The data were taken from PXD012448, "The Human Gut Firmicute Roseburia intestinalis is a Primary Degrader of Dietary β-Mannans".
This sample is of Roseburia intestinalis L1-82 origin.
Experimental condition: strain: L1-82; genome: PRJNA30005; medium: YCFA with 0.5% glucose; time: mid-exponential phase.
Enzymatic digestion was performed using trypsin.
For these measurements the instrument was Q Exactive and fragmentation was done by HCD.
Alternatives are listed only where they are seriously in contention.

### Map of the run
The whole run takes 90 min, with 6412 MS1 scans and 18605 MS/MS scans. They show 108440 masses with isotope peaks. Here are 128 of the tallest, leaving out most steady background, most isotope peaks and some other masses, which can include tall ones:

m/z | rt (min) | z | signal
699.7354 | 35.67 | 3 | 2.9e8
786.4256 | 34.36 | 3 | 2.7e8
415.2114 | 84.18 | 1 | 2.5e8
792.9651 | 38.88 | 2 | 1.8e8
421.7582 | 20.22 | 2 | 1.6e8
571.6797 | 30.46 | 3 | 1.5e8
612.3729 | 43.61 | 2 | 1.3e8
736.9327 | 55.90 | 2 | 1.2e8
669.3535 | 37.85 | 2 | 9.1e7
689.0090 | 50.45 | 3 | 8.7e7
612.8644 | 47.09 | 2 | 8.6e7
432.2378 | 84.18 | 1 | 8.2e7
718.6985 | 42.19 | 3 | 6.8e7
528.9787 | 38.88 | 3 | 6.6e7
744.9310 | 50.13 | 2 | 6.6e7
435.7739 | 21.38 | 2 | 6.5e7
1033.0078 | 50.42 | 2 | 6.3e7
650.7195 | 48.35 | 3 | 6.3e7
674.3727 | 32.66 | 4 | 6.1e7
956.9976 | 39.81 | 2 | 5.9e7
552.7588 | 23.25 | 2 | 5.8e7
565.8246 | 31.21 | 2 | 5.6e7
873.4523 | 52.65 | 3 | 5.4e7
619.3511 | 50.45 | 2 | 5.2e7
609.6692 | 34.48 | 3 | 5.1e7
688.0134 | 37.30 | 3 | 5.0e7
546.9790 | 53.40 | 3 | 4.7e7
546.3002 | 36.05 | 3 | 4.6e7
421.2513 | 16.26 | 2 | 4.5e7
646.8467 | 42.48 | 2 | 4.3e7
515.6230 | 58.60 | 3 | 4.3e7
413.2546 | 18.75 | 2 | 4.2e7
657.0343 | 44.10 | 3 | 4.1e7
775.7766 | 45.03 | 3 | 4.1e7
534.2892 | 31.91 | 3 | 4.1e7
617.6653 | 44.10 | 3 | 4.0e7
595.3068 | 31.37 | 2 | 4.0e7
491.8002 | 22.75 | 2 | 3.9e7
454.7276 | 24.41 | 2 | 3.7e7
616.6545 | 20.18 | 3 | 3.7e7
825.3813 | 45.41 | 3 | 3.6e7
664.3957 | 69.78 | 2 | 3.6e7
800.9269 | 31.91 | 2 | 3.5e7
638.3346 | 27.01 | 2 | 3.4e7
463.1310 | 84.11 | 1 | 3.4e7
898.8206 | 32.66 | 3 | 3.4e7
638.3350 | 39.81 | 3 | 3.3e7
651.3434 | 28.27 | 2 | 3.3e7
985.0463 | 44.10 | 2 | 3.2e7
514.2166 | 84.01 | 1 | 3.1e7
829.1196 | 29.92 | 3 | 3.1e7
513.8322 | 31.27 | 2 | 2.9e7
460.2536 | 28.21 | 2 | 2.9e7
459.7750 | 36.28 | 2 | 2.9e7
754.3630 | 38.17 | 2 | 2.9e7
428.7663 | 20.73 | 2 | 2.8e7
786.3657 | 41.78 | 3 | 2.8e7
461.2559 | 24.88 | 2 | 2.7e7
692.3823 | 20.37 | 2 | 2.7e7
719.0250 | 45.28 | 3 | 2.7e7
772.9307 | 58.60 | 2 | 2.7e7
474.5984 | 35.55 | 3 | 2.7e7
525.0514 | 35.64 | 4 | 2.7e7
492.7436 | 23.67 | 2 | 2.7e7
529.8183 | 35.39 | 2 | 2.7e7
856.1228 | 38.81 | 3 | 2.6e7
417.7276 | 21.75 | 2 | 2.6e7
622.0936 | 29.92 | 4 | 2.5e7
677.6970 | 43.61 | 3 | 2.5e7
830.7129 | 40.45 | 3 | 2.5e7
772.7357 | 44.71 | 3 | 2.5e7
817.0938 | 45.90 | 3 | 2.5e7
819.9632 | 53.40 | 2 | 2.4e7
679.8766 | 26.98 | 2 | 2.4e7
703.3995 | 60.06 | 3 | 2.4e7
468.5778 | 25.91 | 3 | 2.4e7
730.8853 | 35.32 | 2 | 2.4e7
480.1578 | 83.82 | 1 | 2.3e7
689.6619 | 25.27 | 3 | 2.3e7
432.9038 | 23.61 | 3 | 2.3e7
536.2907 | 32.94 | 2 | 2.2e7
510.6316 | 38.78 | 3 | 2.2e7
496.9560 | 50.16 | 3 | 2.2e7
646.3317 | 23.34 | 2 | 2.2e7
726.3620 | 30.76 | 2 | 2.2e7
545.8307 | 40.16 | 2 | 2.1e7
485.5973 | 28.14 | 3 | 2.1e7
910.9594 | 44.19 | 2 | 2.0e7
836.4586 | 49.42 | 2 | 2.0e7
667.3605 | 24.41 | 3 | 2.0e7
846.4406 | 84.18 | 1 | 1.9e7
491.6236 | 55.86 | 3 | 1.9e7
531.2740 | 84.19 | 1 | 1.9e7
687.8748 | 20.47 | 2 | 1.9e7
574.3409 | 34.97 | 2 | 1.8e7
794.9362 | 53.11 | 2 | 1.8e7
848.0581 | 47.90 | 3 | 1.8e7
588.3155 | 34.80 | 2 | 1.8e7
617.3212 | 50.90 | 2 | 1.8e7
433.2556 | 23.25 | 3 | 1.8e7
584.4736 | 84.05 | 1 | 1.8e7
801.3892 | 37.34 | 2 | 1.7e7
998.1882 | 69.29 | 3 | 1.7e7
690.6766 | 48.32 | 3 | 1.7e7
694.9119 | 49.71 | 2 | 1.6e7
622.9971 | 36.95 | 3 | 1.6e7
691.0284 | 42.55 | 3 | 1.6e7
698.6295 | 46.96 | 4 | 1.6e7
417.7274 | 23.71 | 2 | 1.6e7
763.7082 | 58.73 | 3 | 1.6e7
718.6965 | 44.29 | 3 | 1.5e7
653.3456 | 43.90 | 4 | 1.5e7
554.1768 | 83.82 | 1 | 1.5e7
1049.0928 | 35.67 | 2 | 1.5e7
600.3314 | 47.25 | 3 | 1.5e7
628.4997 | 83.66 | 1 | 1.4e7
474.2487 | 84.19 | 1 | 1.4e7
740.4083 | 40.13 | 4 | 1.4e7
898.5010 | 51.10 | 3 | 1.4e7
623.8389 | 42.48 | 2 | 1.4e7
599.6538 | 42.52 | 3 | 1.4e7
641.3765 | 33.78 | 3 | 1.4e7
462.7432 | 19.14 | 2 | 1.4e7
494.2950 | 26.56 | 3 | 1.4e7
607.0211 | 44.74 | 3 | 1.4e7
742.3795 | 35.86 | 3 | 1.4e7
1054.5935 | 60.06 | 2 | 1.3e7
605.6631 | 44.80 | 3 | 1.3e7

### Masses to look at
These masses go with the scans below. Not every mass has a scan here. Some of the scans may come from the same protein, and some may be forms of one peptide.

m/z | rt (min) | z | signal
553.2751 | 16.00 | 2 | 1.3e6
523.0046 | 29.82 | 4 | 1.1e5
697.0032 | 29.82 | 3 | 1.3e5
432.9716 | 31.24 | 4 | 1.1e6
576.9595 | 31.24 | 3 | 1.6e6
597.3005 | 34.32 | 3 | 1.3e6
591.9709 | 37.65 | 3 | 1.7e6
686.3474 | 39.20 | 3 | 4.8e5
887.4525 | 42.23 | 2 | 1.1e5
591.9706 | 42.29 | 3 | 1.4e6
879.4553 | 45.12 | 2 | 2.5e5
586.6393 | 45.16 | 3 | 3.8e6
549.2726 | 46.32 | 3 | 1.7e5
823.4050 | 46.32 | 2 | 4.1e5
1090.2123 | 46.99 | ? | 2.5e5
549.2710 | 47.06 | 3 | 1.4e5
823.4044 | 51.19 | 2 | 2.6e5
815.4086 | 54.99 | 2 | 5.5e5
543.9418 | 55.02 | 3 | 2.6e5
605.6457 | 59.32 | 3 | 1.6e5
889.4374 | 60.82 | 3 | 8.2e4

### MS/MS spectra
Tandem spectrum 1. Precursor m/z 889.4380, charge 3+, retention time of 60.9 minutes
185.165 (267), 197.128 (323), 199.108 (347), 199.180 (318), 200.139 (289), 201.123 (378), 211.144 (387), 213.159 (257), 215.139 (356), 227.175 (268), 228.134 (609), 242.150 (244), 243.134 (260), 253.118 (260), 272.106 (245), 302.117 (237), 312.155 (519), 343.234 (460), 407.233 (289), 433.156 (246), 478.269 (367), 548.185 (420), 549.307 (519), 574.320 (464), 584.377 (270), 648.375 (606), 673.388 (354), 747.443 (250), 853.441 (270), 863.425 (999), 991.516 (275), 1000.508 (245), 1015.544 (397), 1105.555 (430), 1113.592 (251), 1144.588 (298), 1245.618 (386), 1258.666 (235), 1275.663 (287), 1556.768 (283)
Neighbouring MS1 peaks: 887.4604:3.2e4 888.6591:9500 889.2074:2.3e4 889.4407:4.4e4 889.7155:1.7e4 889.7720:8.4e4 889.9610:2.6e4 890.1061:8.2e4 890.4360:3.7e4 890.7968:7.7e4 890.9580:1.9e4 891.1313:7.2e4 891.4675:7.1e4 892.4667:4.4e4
Ions assigned: 407.233: y3; 478.269: y4; 549.307: y5; 648.375: y6; 747.443: y7; 991.516: y9; 1105.555: y10; 1275.663: y12; 343.234: y3-CH4SO; 584.377: y6-CH4SO; 1245.618: y23-H2O 2+; 272.106: b3-H2O; 242.150: internal VAA; 433.156: internal PGMM(ox); 548.185: internal PGMM(ox)D
Suggested sequence: ASMPGMM(ox)DTILNLGLNDEVVAAM(ox)IK
ID confidence: tentative, 50%
Other contenders: ASMPGM(ox)MDTILNLGLNDEVVAAM(ox)IK [tentative, 40%]
Localization is not certain.

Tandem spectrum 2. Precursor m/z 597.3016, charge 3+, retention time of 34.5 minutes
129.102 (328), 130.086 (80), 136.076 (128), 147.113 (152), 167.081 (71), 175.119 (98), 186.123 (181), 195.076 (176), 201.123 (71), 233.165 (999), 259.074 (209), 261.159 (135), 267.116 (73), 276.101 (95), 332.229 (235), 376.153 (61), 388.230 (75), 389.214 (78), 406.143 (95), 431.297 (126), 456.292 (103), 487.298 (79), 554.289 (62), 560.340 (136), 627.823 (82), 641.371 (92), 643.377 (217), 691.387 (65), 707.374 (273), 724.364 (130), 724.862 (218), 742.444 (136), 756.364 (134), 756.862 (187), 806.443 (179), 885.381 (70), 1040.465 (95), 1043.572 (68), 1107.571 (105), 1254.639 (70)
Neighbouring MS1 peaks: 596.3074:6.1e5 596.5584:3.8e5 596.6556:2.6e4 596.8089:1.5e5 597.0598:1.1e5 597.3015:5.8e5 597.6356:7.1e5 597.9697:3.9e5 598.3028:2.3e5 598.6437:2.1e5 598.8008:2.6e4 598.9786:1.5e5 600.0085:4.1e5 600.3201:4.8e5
Ions assigned: 147.113: y1; 332.229: y3; 431.297: y4; 560.340: y5; 707.374: y6; 806.443: y7; 1107.571: y10; 554.289: y10 2+; 1254.639: y11; 627.823: y11 2+; 261.159: b2; 389.214: b3; 885.381: b7; 129.102: y1-H2O; 130.086: y1-NH3; 643.377: y6-CH4SO; 742.444: y7-CH4SO; 1043.572: y10-CH4SO; 756.364: y13-H2O 2+; 756.862: y13-NH3 2+; 233.165: a2; 186.123: internal GK; 276.101: internal QM(ox); 376.153: internal VM(ox)E
Suggested sequence: FIQM(ox)FSDVVM(ox)EVGKK
ID confidence: firm, 99%

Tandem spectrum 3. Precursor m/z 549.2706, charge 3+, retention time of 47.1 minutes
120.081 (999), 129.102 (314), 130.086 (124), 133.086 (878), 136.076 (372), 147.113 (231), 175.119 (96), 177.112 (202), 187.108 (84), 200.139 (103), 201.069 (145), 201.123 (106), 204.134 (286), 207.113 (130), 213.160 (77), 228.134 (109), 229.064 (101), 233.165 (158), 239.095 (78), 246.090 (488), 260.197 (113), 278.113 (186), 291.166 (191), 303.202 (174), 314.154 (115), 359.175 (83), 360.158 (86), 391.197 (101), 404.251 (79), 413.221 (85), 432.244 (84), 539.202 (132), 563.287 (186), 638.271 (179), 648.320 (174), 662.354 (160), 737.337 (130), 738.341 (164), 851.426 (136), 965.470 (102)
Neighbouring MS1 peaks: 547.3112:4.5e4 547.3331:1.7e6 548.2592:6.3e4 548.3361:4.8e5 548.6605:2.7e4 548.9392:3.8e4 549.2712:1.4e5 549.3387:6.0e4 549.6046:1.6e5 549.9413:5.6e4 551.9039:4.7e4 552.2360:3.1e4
Relative to scan 2, this peptide measures about 144.09 Da lighter. Shared peaks include scan 2's y1. Shifted by that mass: scan 2's y6 to 563.287 (y5 here), y7 to 662.354 (y6 here).
Ions assigned: 147.113: y1; 204.134: y2; 303.202: y3; 432.244: y4; 563.287: y5; 662.354: y6; 129.102: y1-H2O; 130.086: y1-NH3; 187.108: y2-NH3; 233.165: a2; 360.158: internal VME; 120.081: immonium F
Suggested sequence: FIQM(ox)FSDVVMEVGK
ID confidence: good, 90%

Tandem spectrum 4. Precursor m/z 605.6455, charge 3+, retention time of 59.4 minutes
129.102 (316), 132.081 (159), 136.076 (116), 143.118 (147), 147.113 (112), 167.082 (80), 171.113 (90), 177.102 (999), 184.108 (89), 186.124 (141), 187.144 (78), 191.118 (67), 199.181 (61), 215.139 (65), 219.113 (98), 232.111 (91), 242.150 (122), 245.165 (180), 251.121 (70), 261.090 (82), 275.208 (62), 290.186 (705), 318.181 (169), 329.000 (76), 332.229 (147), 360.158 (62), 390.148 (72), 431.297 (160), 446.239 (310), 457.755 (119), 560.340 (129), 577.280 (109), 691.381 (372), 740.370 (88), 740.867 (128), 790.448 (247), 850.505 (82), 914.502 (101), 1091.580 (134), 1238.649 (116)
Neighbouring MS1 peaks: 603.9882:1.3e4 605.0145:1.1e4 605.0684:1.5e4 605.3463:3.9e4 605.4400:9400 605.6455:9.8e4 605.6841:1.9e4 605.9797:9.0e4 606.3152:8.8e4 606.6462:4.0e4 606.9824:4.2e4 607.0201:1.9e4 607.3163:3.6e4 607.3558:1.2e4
Relative to scan 2, this peptide measures about 25.03 Da heavier. Shared peaks include that scan's y1, y3, y4 and y5.
Ions assigned: 147.113: y1; 275.208: y2; 332.229: y3; 431.297: y4; 560.340: y5; 691.381: y6; 790.448: y7; 1091.580: y10; 1238.649: y11; 318.181: b2; 446.239: b3; 577.280: b4; 129.102: y1-H2O; 740.370: y13-H2O 2+; 740.867: y13-NH3 2+; 177.102: a1; 290.186: a2; 186.124: internal GK; 242.150: internal IQ; 261.090: internal ME; 360.158: internal VME
Suggested sequence: (cam)-FIQMFSDVVMEVGKK
ID confidence: fair, 70%
Other contenders: something unlisted [speculative, 30%]

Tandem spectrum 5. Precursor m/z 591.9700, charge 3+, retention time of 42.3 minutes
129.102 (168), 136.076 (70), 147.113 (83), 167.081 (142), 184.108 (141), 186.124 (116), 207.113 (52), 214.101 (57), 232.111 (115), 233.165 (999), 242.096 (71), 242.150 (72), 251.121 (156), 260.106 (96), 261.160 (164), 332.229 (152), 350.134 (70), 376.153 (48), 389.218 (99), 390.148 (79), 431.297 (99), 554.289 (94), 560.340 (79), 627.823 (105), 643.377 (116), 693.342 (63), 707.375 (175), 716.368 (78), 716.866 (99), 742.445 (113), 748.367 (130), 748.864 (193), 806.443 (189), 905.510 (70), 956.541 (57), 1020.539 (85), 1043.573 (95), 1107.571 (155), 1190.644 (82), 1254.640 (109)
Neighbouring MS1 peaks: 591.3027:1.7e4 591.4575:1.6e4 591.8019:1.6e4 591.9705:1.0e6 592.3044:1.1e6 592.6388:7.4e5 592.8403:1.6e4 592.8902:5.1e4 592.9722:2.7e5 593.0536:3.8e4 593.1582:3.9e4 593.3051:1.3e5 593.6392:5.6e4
Relative to scan 2, this peptide measures about 15.99 Da lighter. The peaks in common include scan 2's y4, y5, y6, y7, y10, y10 2+, y11 and y11 2+.
Ions assigned: 147.113: y1; 332.229: y3; 431.297: y4; 560.340: y5; 707.375: y6; 806.443: y7; 905.510: y8; 1020.539: y9; 1107.571: y10; 554.289: y10 2+; 1254.640: y11; 627.823: y11 2+; 693.342: y12 2+; 261.160: b2; 389.218: b3; 129.102: y1-H2O; 643.377: y6-CH4SO; 742.445: y7-CH4SO; 956.541: y9-CH4SO; 1043.573: y10-CH4SO; 1190.644: y11-CH4SO; 748.367: y13-H2O 2+; 748.864: y13-NH3 2+; 233.165: a2; 186.124: internal GK; 232.111: internal QM-CO; 242.150: internal IQ; 260.106: internal QM; 350.134: internal FSD; 376.153: internal VM(ox)E
Suggested sequence: FIQMFSDVVM(ox)EVGKK
ID confidence: firm, 99%

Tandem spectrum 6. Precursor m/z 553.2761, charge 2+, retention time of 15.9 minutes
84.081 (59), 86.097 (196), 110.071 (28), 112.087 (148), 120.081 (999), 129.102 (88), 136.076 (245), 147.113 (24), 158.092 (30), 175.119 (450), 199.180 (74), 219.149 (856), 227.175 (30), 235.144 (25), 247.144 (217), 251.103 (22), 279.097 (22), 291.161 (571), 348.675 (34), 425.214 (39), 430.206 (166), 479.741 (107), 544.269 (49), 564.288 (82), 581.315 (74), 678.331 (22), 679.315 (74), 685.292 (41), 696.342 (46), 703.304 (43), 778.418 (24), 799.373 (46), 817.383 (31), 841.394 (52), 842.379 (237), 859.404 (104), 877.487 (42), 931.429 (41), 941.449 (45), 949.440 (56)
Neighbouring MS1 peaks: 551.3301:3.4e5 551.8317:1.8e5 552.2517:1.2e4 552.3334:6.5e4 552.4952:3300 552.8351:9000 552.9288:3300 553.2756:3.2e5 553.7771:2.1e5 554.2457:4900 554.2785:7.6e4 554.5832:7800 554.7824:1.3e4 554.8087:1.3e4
Ions assigned: 175.119: y1; 581.315: y4; 291.161: y4 2+; 696.342: y5; 348.675: y5 2+; 859.404: y6; 430.206: y6 2+; 479.741: y7 2+; 247.144: b2; 931.429: b7; 158.092: y1-NH3; 564.288: y4-NH3; 678.331: y5-H2O; 679.315: y5-NH3; 841.394: y6-H2O; 842.379: y6-NH3; 941.449: y7-NH3; 219.149: a2; 544.269: precursor-H2O 2+; 251.103: internal SY; 279.097: internal YD; 112.087: immonium R-NH3; 120.081: immonium F; 136.076: immonium Y
Suggested sequence: FVYDSYRR
ID confidence: firm, 99%

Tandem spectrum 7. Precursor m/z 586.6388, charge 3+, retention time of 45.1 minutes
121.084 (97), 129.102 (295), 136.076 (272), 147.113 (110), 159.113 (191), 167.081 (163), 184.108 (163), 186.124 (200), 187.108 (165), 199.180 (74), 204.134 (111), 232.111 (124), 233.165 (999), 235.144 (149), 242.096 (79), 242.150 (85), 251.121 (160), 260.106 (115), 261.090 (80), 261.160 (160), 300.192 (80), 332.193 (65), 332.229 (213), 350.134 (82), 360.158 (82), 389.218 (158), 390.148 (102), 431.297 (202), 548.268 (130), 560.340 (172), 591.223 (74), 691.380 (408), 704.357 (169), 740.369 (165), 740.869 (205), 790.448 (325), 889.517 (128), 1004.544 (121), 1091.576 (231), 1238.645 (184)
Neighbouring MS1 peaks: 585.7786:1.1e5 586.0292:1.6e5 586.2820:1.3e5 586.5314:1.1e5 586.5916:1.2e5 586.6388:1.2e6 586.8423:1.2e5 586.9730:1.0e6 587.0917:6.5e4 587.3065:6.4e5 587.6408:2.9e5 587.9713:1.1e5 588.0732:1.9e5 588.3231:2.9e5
Relative to scan 5, this peptide measures about 15.99 Da lighter. Recurring here: that scan's b2, b3, y1, y3, y4 and y5. Shifted by that mass: that scan's y6 to 691.380, y7 to 790.448, y8 to 889.517, y9 to 1004.544, y10 to 1091.576.
Ions assigned: 147.113: y1; 332.229: y3; 431.297: y4; 560.340: y5; 691.380: y6; 790.448: y7; 889.517: y8; 1004.544: y9; 1091.576: y10; 1238.645: y11; 261.160: b2; 389.218: b3; 129.102: y1-H2O; 740.369: y13-H2O 2+; 740.869: y13-NH3 2+; 233.165: a2; 186.124: internal GK; 232.111: internal QM-CO; 242.150: internal IQ; 260.106: internal QM; 261.090: internal ME; 350.134: internal FSD; 360.158: internal VME
Suggested sequence: FIQMFSDVVMEVGKK
ID confidence: firm, 98%

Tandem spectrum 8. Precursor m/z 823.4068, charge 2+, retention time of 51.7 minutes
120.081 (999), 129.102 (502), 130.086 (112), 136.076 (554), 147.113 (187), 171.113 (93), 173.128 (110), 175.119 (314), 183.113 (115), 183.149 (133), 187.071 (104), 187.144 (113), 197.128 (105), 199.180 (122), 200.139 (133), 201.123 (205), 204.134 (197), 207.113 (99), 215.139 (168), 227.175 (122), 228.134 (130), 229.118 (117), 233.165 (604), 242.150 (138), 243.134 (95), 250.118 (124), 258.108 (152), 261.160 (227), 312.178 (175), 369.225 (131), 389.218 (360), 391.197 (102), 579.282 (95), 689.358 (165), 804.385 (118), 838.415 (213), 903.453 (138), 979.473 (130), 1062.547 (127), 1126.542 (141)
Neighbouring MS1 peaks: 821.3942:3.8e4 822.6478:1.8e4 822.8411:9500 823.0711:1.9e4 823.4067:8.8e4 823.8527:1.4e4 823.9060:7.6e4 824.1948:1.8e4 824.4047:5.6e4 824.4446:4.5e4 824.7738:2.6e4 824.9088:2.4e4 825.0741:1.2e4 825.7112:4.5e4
Relative to scan 5, the neutral mass is about 128.09 Da lighter. The peaks in common include scan 5's b2, b3 and y1. Moved by the same mass: scan 5's y3 to 204.134 (y2 here), y6 to 579.282 (y5 here), y10 to 979.473 (y9 here), y11 to 1126.542 (y10 here).
Ions assigned: 147.113: y1; 204.134: y2; 579.282: y5; 979.473: y9; 1126.542: y10; 261.160: b2; 389.218: b3; 129.102: y1-H2O; 130.086: y1-NH3; 1062.547: y10-CH4SO; 233.165: a2; 120.081: immonium F
Suggested sequence: FIQMFSDVVM(ox)EVGK
ID confidence: firm, 99%

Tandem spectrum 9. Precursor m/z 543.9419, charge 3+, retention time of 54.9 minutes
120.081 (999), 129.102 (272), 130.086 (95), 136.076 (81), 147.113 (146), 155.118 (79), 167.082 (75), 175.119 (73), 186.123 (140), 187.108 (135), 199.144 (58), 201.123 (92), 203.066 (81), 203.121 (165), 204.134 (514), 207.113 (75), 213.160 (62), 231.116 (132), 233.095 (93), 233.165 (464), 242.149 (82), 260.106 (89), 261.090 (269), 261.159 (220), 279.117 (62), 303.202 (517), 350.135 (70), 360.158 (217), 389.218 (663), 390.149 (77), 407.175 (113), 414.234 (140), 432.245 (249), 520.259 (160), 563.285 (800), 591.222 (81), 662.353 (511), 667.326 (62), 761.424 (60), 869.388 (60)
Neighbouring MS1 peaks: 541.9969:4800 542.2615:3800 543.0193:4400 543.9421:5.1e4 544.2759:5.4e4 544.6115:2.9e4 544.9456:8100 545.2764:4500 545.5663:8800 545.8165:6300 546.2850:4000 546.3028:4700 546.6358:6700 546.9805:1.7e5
Compared with scan 3, the neutral mass is about 15.99 Da lighter. Shared peaks include scan 3's y1, y2, y3, y4, y5 and y6.
Ions assigned: 147.113: y1; 204.134: y2; 303.202: y3; 432.245: y4; 563.285: y5; 662.353: y6; 761.424: y7; 261.159: b2; 389.218: b3; 520.259: b4; 667.326: b5; 869.388: b7; 129.102: y1-H2O; 130.086: y1-NH3; 186.123: y2-H2O; 187.108: y2-NH3; 414.234: y4-H2O; 233.165: a2; 199.144: internal VV; 203.066: internal SD; 203.121: internal VM-CO; 231.116: internal VM; 233.095: internal ME-CO; 242.149: internal IQ; 260.106: internal QM; 261.090: internal ME; 279.117: internal MF; 350.135: internal FSD; 360.158: internal VME; 407.175: internal QMF; 120.081: immonium F
Suggested sequence: FIQMFSDVVMEVGK
ID confidence: firm, 99%

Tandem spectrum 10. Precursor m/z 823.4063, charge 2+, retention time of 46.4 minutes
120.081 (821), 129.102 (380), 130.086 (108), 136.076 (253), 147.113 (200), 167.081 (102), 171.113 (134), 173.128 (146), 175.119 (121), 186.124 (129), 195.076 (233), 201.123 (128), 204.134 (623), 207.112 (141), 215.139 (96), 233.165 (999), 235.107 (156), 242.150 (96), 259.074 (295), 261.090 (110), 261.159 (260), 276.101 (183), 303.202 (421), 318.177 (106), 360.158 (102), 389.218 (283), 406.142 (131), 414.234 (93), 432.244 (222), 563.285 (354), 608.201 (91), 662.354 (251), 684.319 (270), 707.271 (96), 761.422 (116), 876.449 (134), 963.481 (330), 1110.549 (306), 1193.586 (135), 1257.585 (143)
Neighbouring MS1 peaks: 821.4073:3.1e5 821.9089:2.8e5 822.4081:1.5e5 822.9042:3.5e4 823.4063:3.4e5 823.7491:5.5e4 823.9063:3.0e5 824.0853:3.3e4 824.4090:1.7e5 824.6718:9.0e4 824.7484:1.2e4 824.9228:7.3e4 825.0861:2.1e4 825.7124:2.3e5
The same precursor as scan 8, but 5 min earlier. A modification may sit on another residue here, which would move the fragments between the two sites. Shared peaks include scan 8's b2, b3, y1 and y2.
Ions assigned: 147.113: y1; 204.134: y2; 303.202: y3; 432.244: y4; 563.285: y5; 662.354: y6; 761.422: y7; 876.449: y8; 963.481: y9; 1110.549: y10; 1257.585: y11; 261.159: b2; 389.218: b3; 129.102: y1-H2O; 130.086: y1-NH3; 186.124: y2-H2O; 414.234: y4-H2O; 1193.586: y11-CH4SO; 684.319: y12-H2O 2+; 233.165: a2; 207.112: internal FS-CO; 235.107: internal FS; 242.150: internal IQ; 261.090: internal ME; 276.101: internal QM(ox); 360.158: internal VME; 120.081: immonium F
Suggested sequence: FIQM(ox)FSDVVMEVGK
ID confidence: firm, 99%

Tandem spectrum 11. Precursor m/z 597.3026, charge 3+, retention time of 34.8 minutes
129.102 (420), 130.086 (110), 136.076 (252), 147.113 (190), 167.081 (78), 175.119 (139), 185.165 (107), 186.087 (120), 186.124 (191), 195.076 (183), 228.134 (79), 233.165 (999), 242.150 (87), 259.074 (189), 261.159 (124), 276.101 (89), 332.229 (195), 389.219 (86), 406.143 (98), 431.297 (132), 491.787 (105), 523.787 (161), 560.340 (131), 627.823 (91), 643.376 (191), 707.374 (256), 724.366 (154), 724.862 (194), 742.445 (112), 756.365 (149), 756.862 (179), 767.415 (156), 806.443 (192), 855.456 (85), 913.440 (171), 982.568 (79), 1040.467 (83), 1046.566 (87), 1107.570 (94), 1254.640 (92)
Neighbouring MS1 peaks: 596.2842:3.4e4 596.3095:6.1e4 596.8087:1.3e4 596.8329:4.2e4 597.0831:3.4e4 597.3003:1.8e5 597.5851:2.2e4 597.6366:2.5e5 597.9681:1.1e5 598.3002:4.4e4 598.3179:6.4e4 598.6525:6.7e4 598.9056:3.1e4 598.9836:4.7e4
The same precursor as scan 2 and at about the same time. Recurring here: scan 2's y3, y4, y5, y6, y7, y10, y11 and y11 2+.
Ions assigned: 147.113: y1; 332.229: y3; 431.297: y4; 560.340: y5; 707.374: y6; 806.443: y7; 1107.570: y10; 1254.640: y11; 627.823: y11 2+; 261.159: b2; 389.219: b3; 129.102: y1-H2O; 130.086: y1-NH3; 643.376: y6-CH4SO; 742.445: y7-CH4SO; 756.365: y13-H2O 2+; 756.862: y13-NH3 2+; 233.165: a2; 186.124: internal GK; 242.150: internal IQ; 276.101: internal QM(ox)
Suggested sequence: FIQM(ox)FSDVVM(ox)EVGKK
ID confidence: firm, 99%

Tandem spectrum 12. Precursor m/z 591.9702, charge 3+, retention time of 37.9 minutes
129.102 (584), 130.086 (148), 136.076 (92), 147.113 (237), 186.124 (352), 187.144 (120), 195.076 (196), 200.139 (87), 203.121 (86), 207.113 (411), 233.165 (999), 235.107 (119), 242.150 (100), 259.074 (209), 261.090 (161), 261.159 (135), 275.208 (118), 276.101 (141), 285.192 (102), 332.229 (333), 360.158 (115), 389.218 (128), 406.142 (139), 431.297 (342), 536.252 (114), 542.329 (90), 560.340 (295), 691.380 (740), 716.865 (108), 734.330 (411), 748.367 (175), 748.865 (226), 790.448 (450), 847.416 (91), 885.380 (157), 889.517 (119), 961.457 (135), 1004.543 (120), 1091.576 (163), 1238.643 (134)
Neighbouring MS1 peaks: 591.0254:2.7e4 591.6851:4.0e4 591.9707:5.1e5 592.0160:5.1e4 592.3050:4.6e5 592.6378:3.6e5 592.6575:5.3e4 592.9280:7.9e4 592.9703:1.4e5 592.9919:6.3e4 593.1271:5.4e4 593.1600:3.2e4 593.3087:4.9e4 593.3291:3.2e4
The same precursor as scan 5, but 4 min earlier. A modification may sit on another residue here, which would move the fragments between the two sites. Shared peaks include that scan's b2, b3, y1, y3, y4 and y5.
Ions assigned: 147.113: y1; 275.208: y2; 332.229: y3; 431.297: y4; 560.340: y5; 691.380: y6; 790.448: y7; 889.517: y8; 1004.543: y9; 1091.576: y10; 1238.643: y11; 261.159: b2; 389.218: b3; 536.252: b4; 885.380: b7; 129.102: y1-H2O; 130.086: y1-NH3; 542.329: y5-H2O; 748.367: y13-H2O 2+; 748.865: y13-NH3 2+; 233.165: a2; 186.124: internal GK; 207.113: internal FS-CO; 235.107: internal FS; 242.150: internal IQ; 261.090: internal ME; 276.101: internal QM(ox); 285.192: internal VGK; 360.158: internal VME
Suggested sequence: FIQM(ox)FSDVVMEVGKK
ID confidence: firm, 99%

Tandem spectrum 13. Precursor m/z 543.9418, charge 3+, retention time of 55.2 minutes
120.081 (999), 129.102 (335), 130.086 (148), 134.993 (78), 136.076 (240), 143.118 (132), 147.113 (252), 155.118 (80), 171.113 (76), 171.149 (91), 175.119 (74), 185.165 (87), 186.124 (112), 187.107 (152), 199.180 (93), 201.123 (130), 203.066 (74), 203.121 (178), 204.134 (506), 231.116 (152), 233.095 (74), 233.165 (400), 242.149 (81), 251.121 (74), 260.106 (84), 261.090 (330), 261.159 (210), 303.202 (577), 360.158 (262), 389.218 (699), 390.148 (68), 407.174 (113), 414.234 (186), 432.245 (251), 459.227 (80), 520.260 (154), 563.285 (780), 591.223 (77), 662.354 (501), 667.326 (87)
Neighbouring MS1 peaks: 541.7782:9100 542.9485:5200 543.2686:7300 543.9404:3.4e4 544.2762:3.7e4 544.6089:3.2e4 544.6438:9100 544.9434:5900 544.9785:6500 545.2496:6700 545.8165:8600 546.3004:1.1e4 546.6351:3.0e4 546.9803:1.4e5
The same precursor as scan 9 and at about the same time. The peaks in common include scan 9's b4, b5, y1, y2, y3, y4, y5 and y6.
Ions assigned: 147.113: y1; 204.134: y2; 303.202: y3; 432.245: y4; 563.285: y5; 662.354: y6; 261.159: b2; 389.218: b3; 520.260: b4; 667.326: b5; 129.102: y1-H2O; 130.086: y1-NH3; 186.124: y2-H2O; 187.107: y2-NH3; 414.234: y4-H2O; 233.165: a2; 203.066: internal SD; 203.121: internal VM-CO; 231.116: internal VM; 233.095: internal ME-CO; 242.149: internal IQ; 260.106: internal QM; 261.090: internal ME; 360.158: internal VME; 407.174: internal QMF; 459.227: internal VVME; 120.081: immonium F
Suggested sequence: FIQMFSDVVMEVGK
ID confidence: firm, 99%

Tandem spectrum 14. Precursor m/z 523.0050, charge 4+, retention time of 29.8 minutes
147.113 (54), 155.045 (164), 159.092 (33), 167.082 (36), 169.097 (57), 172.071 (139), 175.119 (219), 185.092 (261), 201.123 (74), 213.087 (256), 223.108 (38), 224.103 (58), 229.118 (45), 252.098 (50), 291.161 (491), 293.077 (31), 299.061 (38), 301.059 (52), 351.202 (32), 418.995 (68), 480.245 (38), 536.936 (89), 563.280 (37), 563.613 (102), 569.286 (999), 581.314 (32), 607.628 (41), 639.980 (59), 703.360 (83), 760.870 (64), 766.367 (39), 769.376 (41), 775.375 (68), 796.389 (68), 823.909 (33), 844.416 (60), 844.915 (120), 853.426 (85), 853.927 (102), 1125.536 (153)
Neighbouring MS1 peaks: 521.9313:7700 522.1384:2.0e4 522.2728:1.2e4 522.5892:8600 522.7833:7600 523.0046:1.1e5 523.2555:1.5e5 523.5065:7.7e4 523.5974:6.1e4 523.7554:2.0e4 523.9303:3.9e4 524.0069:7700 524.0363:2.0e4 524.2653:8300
Relative to scan 6, the neutral mass is about 983.45 Da heavier. Recurring here: scan 6's y1, y4 and y4 2+.
Ions assigned: 175.119: y1; 581.314: y4; 291.161: y4 2+; 769.376: y11 2+; 536.936: y12 3+; 853.426: y13 2+; 569.286: y13 3+; 607.628: y14 3+; 639.980: y15 3+; 172.071: b2; 760.870: y11-NH3 2+; 796.389: y12-NH3 2+; 844.416: y13-H2O 2+; 844.915: y13-NH3 2+; 155.045: b2-NH3; 252.098: b3-NH3; 169.097: internal PA; 185.092: internal PD-CO; 213.087: internal PD; 853.927: y13 2+ iso1
Suggested sequence: GNPDPAFERFVYDSYRR
ID confidence: good, 90%

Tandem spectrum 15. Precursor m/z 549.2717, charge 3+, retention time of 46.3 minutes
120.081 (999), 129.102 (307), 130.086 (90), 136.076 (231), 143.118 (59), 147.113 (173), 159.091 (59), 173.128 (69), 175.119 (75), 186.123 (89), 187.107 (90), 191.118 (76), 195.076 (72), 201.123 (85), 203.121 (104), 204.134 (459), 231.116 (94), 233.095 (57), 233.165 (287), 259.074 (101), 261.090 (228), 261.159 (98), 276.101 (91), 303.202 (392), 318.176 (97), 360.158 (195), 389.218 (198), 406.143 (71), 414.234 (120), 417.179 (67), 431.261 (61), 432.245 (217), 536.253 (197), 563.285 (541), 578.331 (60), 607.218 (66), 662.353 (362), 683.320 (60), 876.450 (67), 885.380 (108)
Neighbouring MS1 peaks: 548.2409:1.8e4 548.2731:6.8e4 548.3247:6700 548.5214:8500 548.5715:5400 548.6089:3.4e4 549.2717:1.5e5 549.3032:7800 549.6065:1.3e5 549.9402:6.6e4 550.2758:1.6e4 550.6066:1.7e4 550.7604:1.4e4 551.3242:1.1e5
The same precursor as scan 3. Shared peaks include scan 3's y1, y2, y3, y4, y5 and y6.
Ions assigned: 147.113: y1; 204.134: y2; 303.202: y3; 432.245: y4; 563.285: y5; 662.353: y6; 876.450: y8; 261.159: b2; 389.218: b3; 536.253: b4; 683.320: b5; 885.380: b7; 129.102: y1-H2O; 130.086: y1-NH3; 186.123: y2-H2O; 187.107: y2-NH3; 414.234: y4-H2O; 233.165: a2; 203.121: internal VM-CO; 231.116: internal VM; 233.095: internal ME-CO; 261.090: internal ME; 276.101: internal QM(ox); 360.158: internal VME; 417.179: internal MEVG; 120.081: immonium F
Suggested sequence: FIQM(ox)FSDVVMEVGK
ID confidence: firm, 99%

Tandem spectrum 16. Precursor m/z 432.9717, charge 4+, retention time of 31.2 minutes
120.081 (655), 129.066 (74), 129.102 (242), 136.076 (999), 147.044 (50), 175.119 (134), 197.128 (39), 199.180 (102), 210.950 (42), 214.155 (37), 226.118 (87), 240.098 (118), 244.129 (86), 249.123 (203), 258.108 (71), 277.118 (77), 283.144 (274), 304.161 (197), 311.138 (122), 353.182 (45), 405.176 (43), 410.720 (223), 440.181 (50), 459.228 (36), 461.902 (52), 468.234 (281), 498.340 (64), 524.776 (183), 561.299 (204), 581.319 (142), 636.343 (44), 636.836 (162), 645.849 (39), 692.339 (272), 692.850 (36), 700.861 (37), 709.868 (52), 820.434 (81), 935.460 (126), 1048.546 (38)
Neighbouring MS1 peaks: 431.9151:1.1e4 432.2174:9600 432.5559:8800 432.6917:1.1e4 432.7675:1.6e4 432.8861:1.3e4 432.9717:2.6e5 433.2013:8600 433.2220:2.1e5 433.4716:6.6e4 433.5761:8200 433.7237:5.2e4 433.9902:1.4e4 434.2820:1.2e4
Ions assigned: 175.119: y1; 304.161: y2; 561.299: y4; 692.339: y5; 820.434: y6; 410.720: y6 2+; 935.460: y7; 468.234: y7 2+; 1048.546: y8; 524.776: y8 2+; 581.319: y9 2+; 709.868: y11 2+; 311.138: b2; 440.181: b3; 459.228: y7-H2O 2+; 636.343: y10-H2O 2+; 636.836: y10-NH3 2+; 700.861: y11-H2O 2+; 283.144: a2; 240.098: internal EQ-H2O; 244.129: internal DK; 249.123: internal FE-CO; 258.108: internal EQ; 277.118: internal FE; 405.176: internal FEQ; 120.081: immonium F; 136.076: immonium Y
Suggested sequence: YFEQLIDKMKEER
ID confidence: firm, 99%

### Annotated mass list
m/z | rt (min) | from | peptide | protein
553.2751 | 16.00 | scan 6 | FVYDSYRR | ppdK
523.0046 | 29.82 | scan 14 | GNPDPAFERFVYDSYRR | ppdK
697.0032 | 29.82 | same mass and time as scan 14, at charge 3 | GNPDPAFERFVYDSYRR | ppdK
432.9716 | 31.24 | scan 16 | YFEQLIDKMKEER | ppdK
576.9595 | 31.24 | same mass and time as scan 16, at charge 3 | YFEQLIDKMKEER | ppdK
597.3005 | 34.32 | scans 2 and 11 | FIQM(ox)FSDVVM(ox)EVGKK | ppdK
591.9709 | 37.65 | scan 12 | FIQM(ox)FSDVVMEVGKK | ppdK
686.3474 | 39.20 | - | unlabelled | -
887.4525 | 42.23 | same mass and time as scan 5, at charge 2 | FIQMFSDVVM(ox)EVGKK | ppdK
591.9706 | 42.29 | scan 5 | FIQMFSDVVM(ox)EVGKK | ppdK
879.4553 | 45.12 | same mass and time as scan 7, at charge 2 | FIQMFSDVVMEVGKK | ppdK
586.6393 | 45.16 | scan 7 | FIQMFSDVVMEVGKK | ppdK
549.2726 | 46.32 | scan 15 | FIQM(ox)FSDVVMEVGK | ppdK
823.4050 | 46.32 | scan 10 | FIQM(ox)FSDVVMEVGK | ppdK
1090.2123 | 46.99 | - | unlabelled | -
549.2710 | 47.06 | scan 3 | FIQM(ox)FSDVVMEVGK | ppdK
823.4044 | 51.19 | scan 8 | FIQMFSDVVM(ox)EVGK | ppdK
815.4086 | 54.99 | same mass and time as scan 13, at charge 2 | FIQMFSDVVMEVGK | ppdK
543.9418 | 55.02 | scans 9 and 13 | FIQMFSDVVMEVGK | ppdK
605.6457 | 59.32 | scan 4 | (cam)-FIQMFSDVVMEVGKK (uncertain) | ppdK, if the peptide is right
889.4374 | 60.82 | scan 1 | ASMPGMM(ox)DTILNLGLNDEVVAAM(ox)IK (site uncertain) | ppdK

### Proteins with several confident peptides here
- Scans 1, 2, 3, 5, 6, 7, 8, 9, 10, 11, 12, 13, 14, 15 and 16: 6 peptides of Pyruvate, phosphate dikinase (ppdK, A0AAQ2UFV3). These scans cover residues 98-167 of its 880 residues. Scan 4 may belong here too.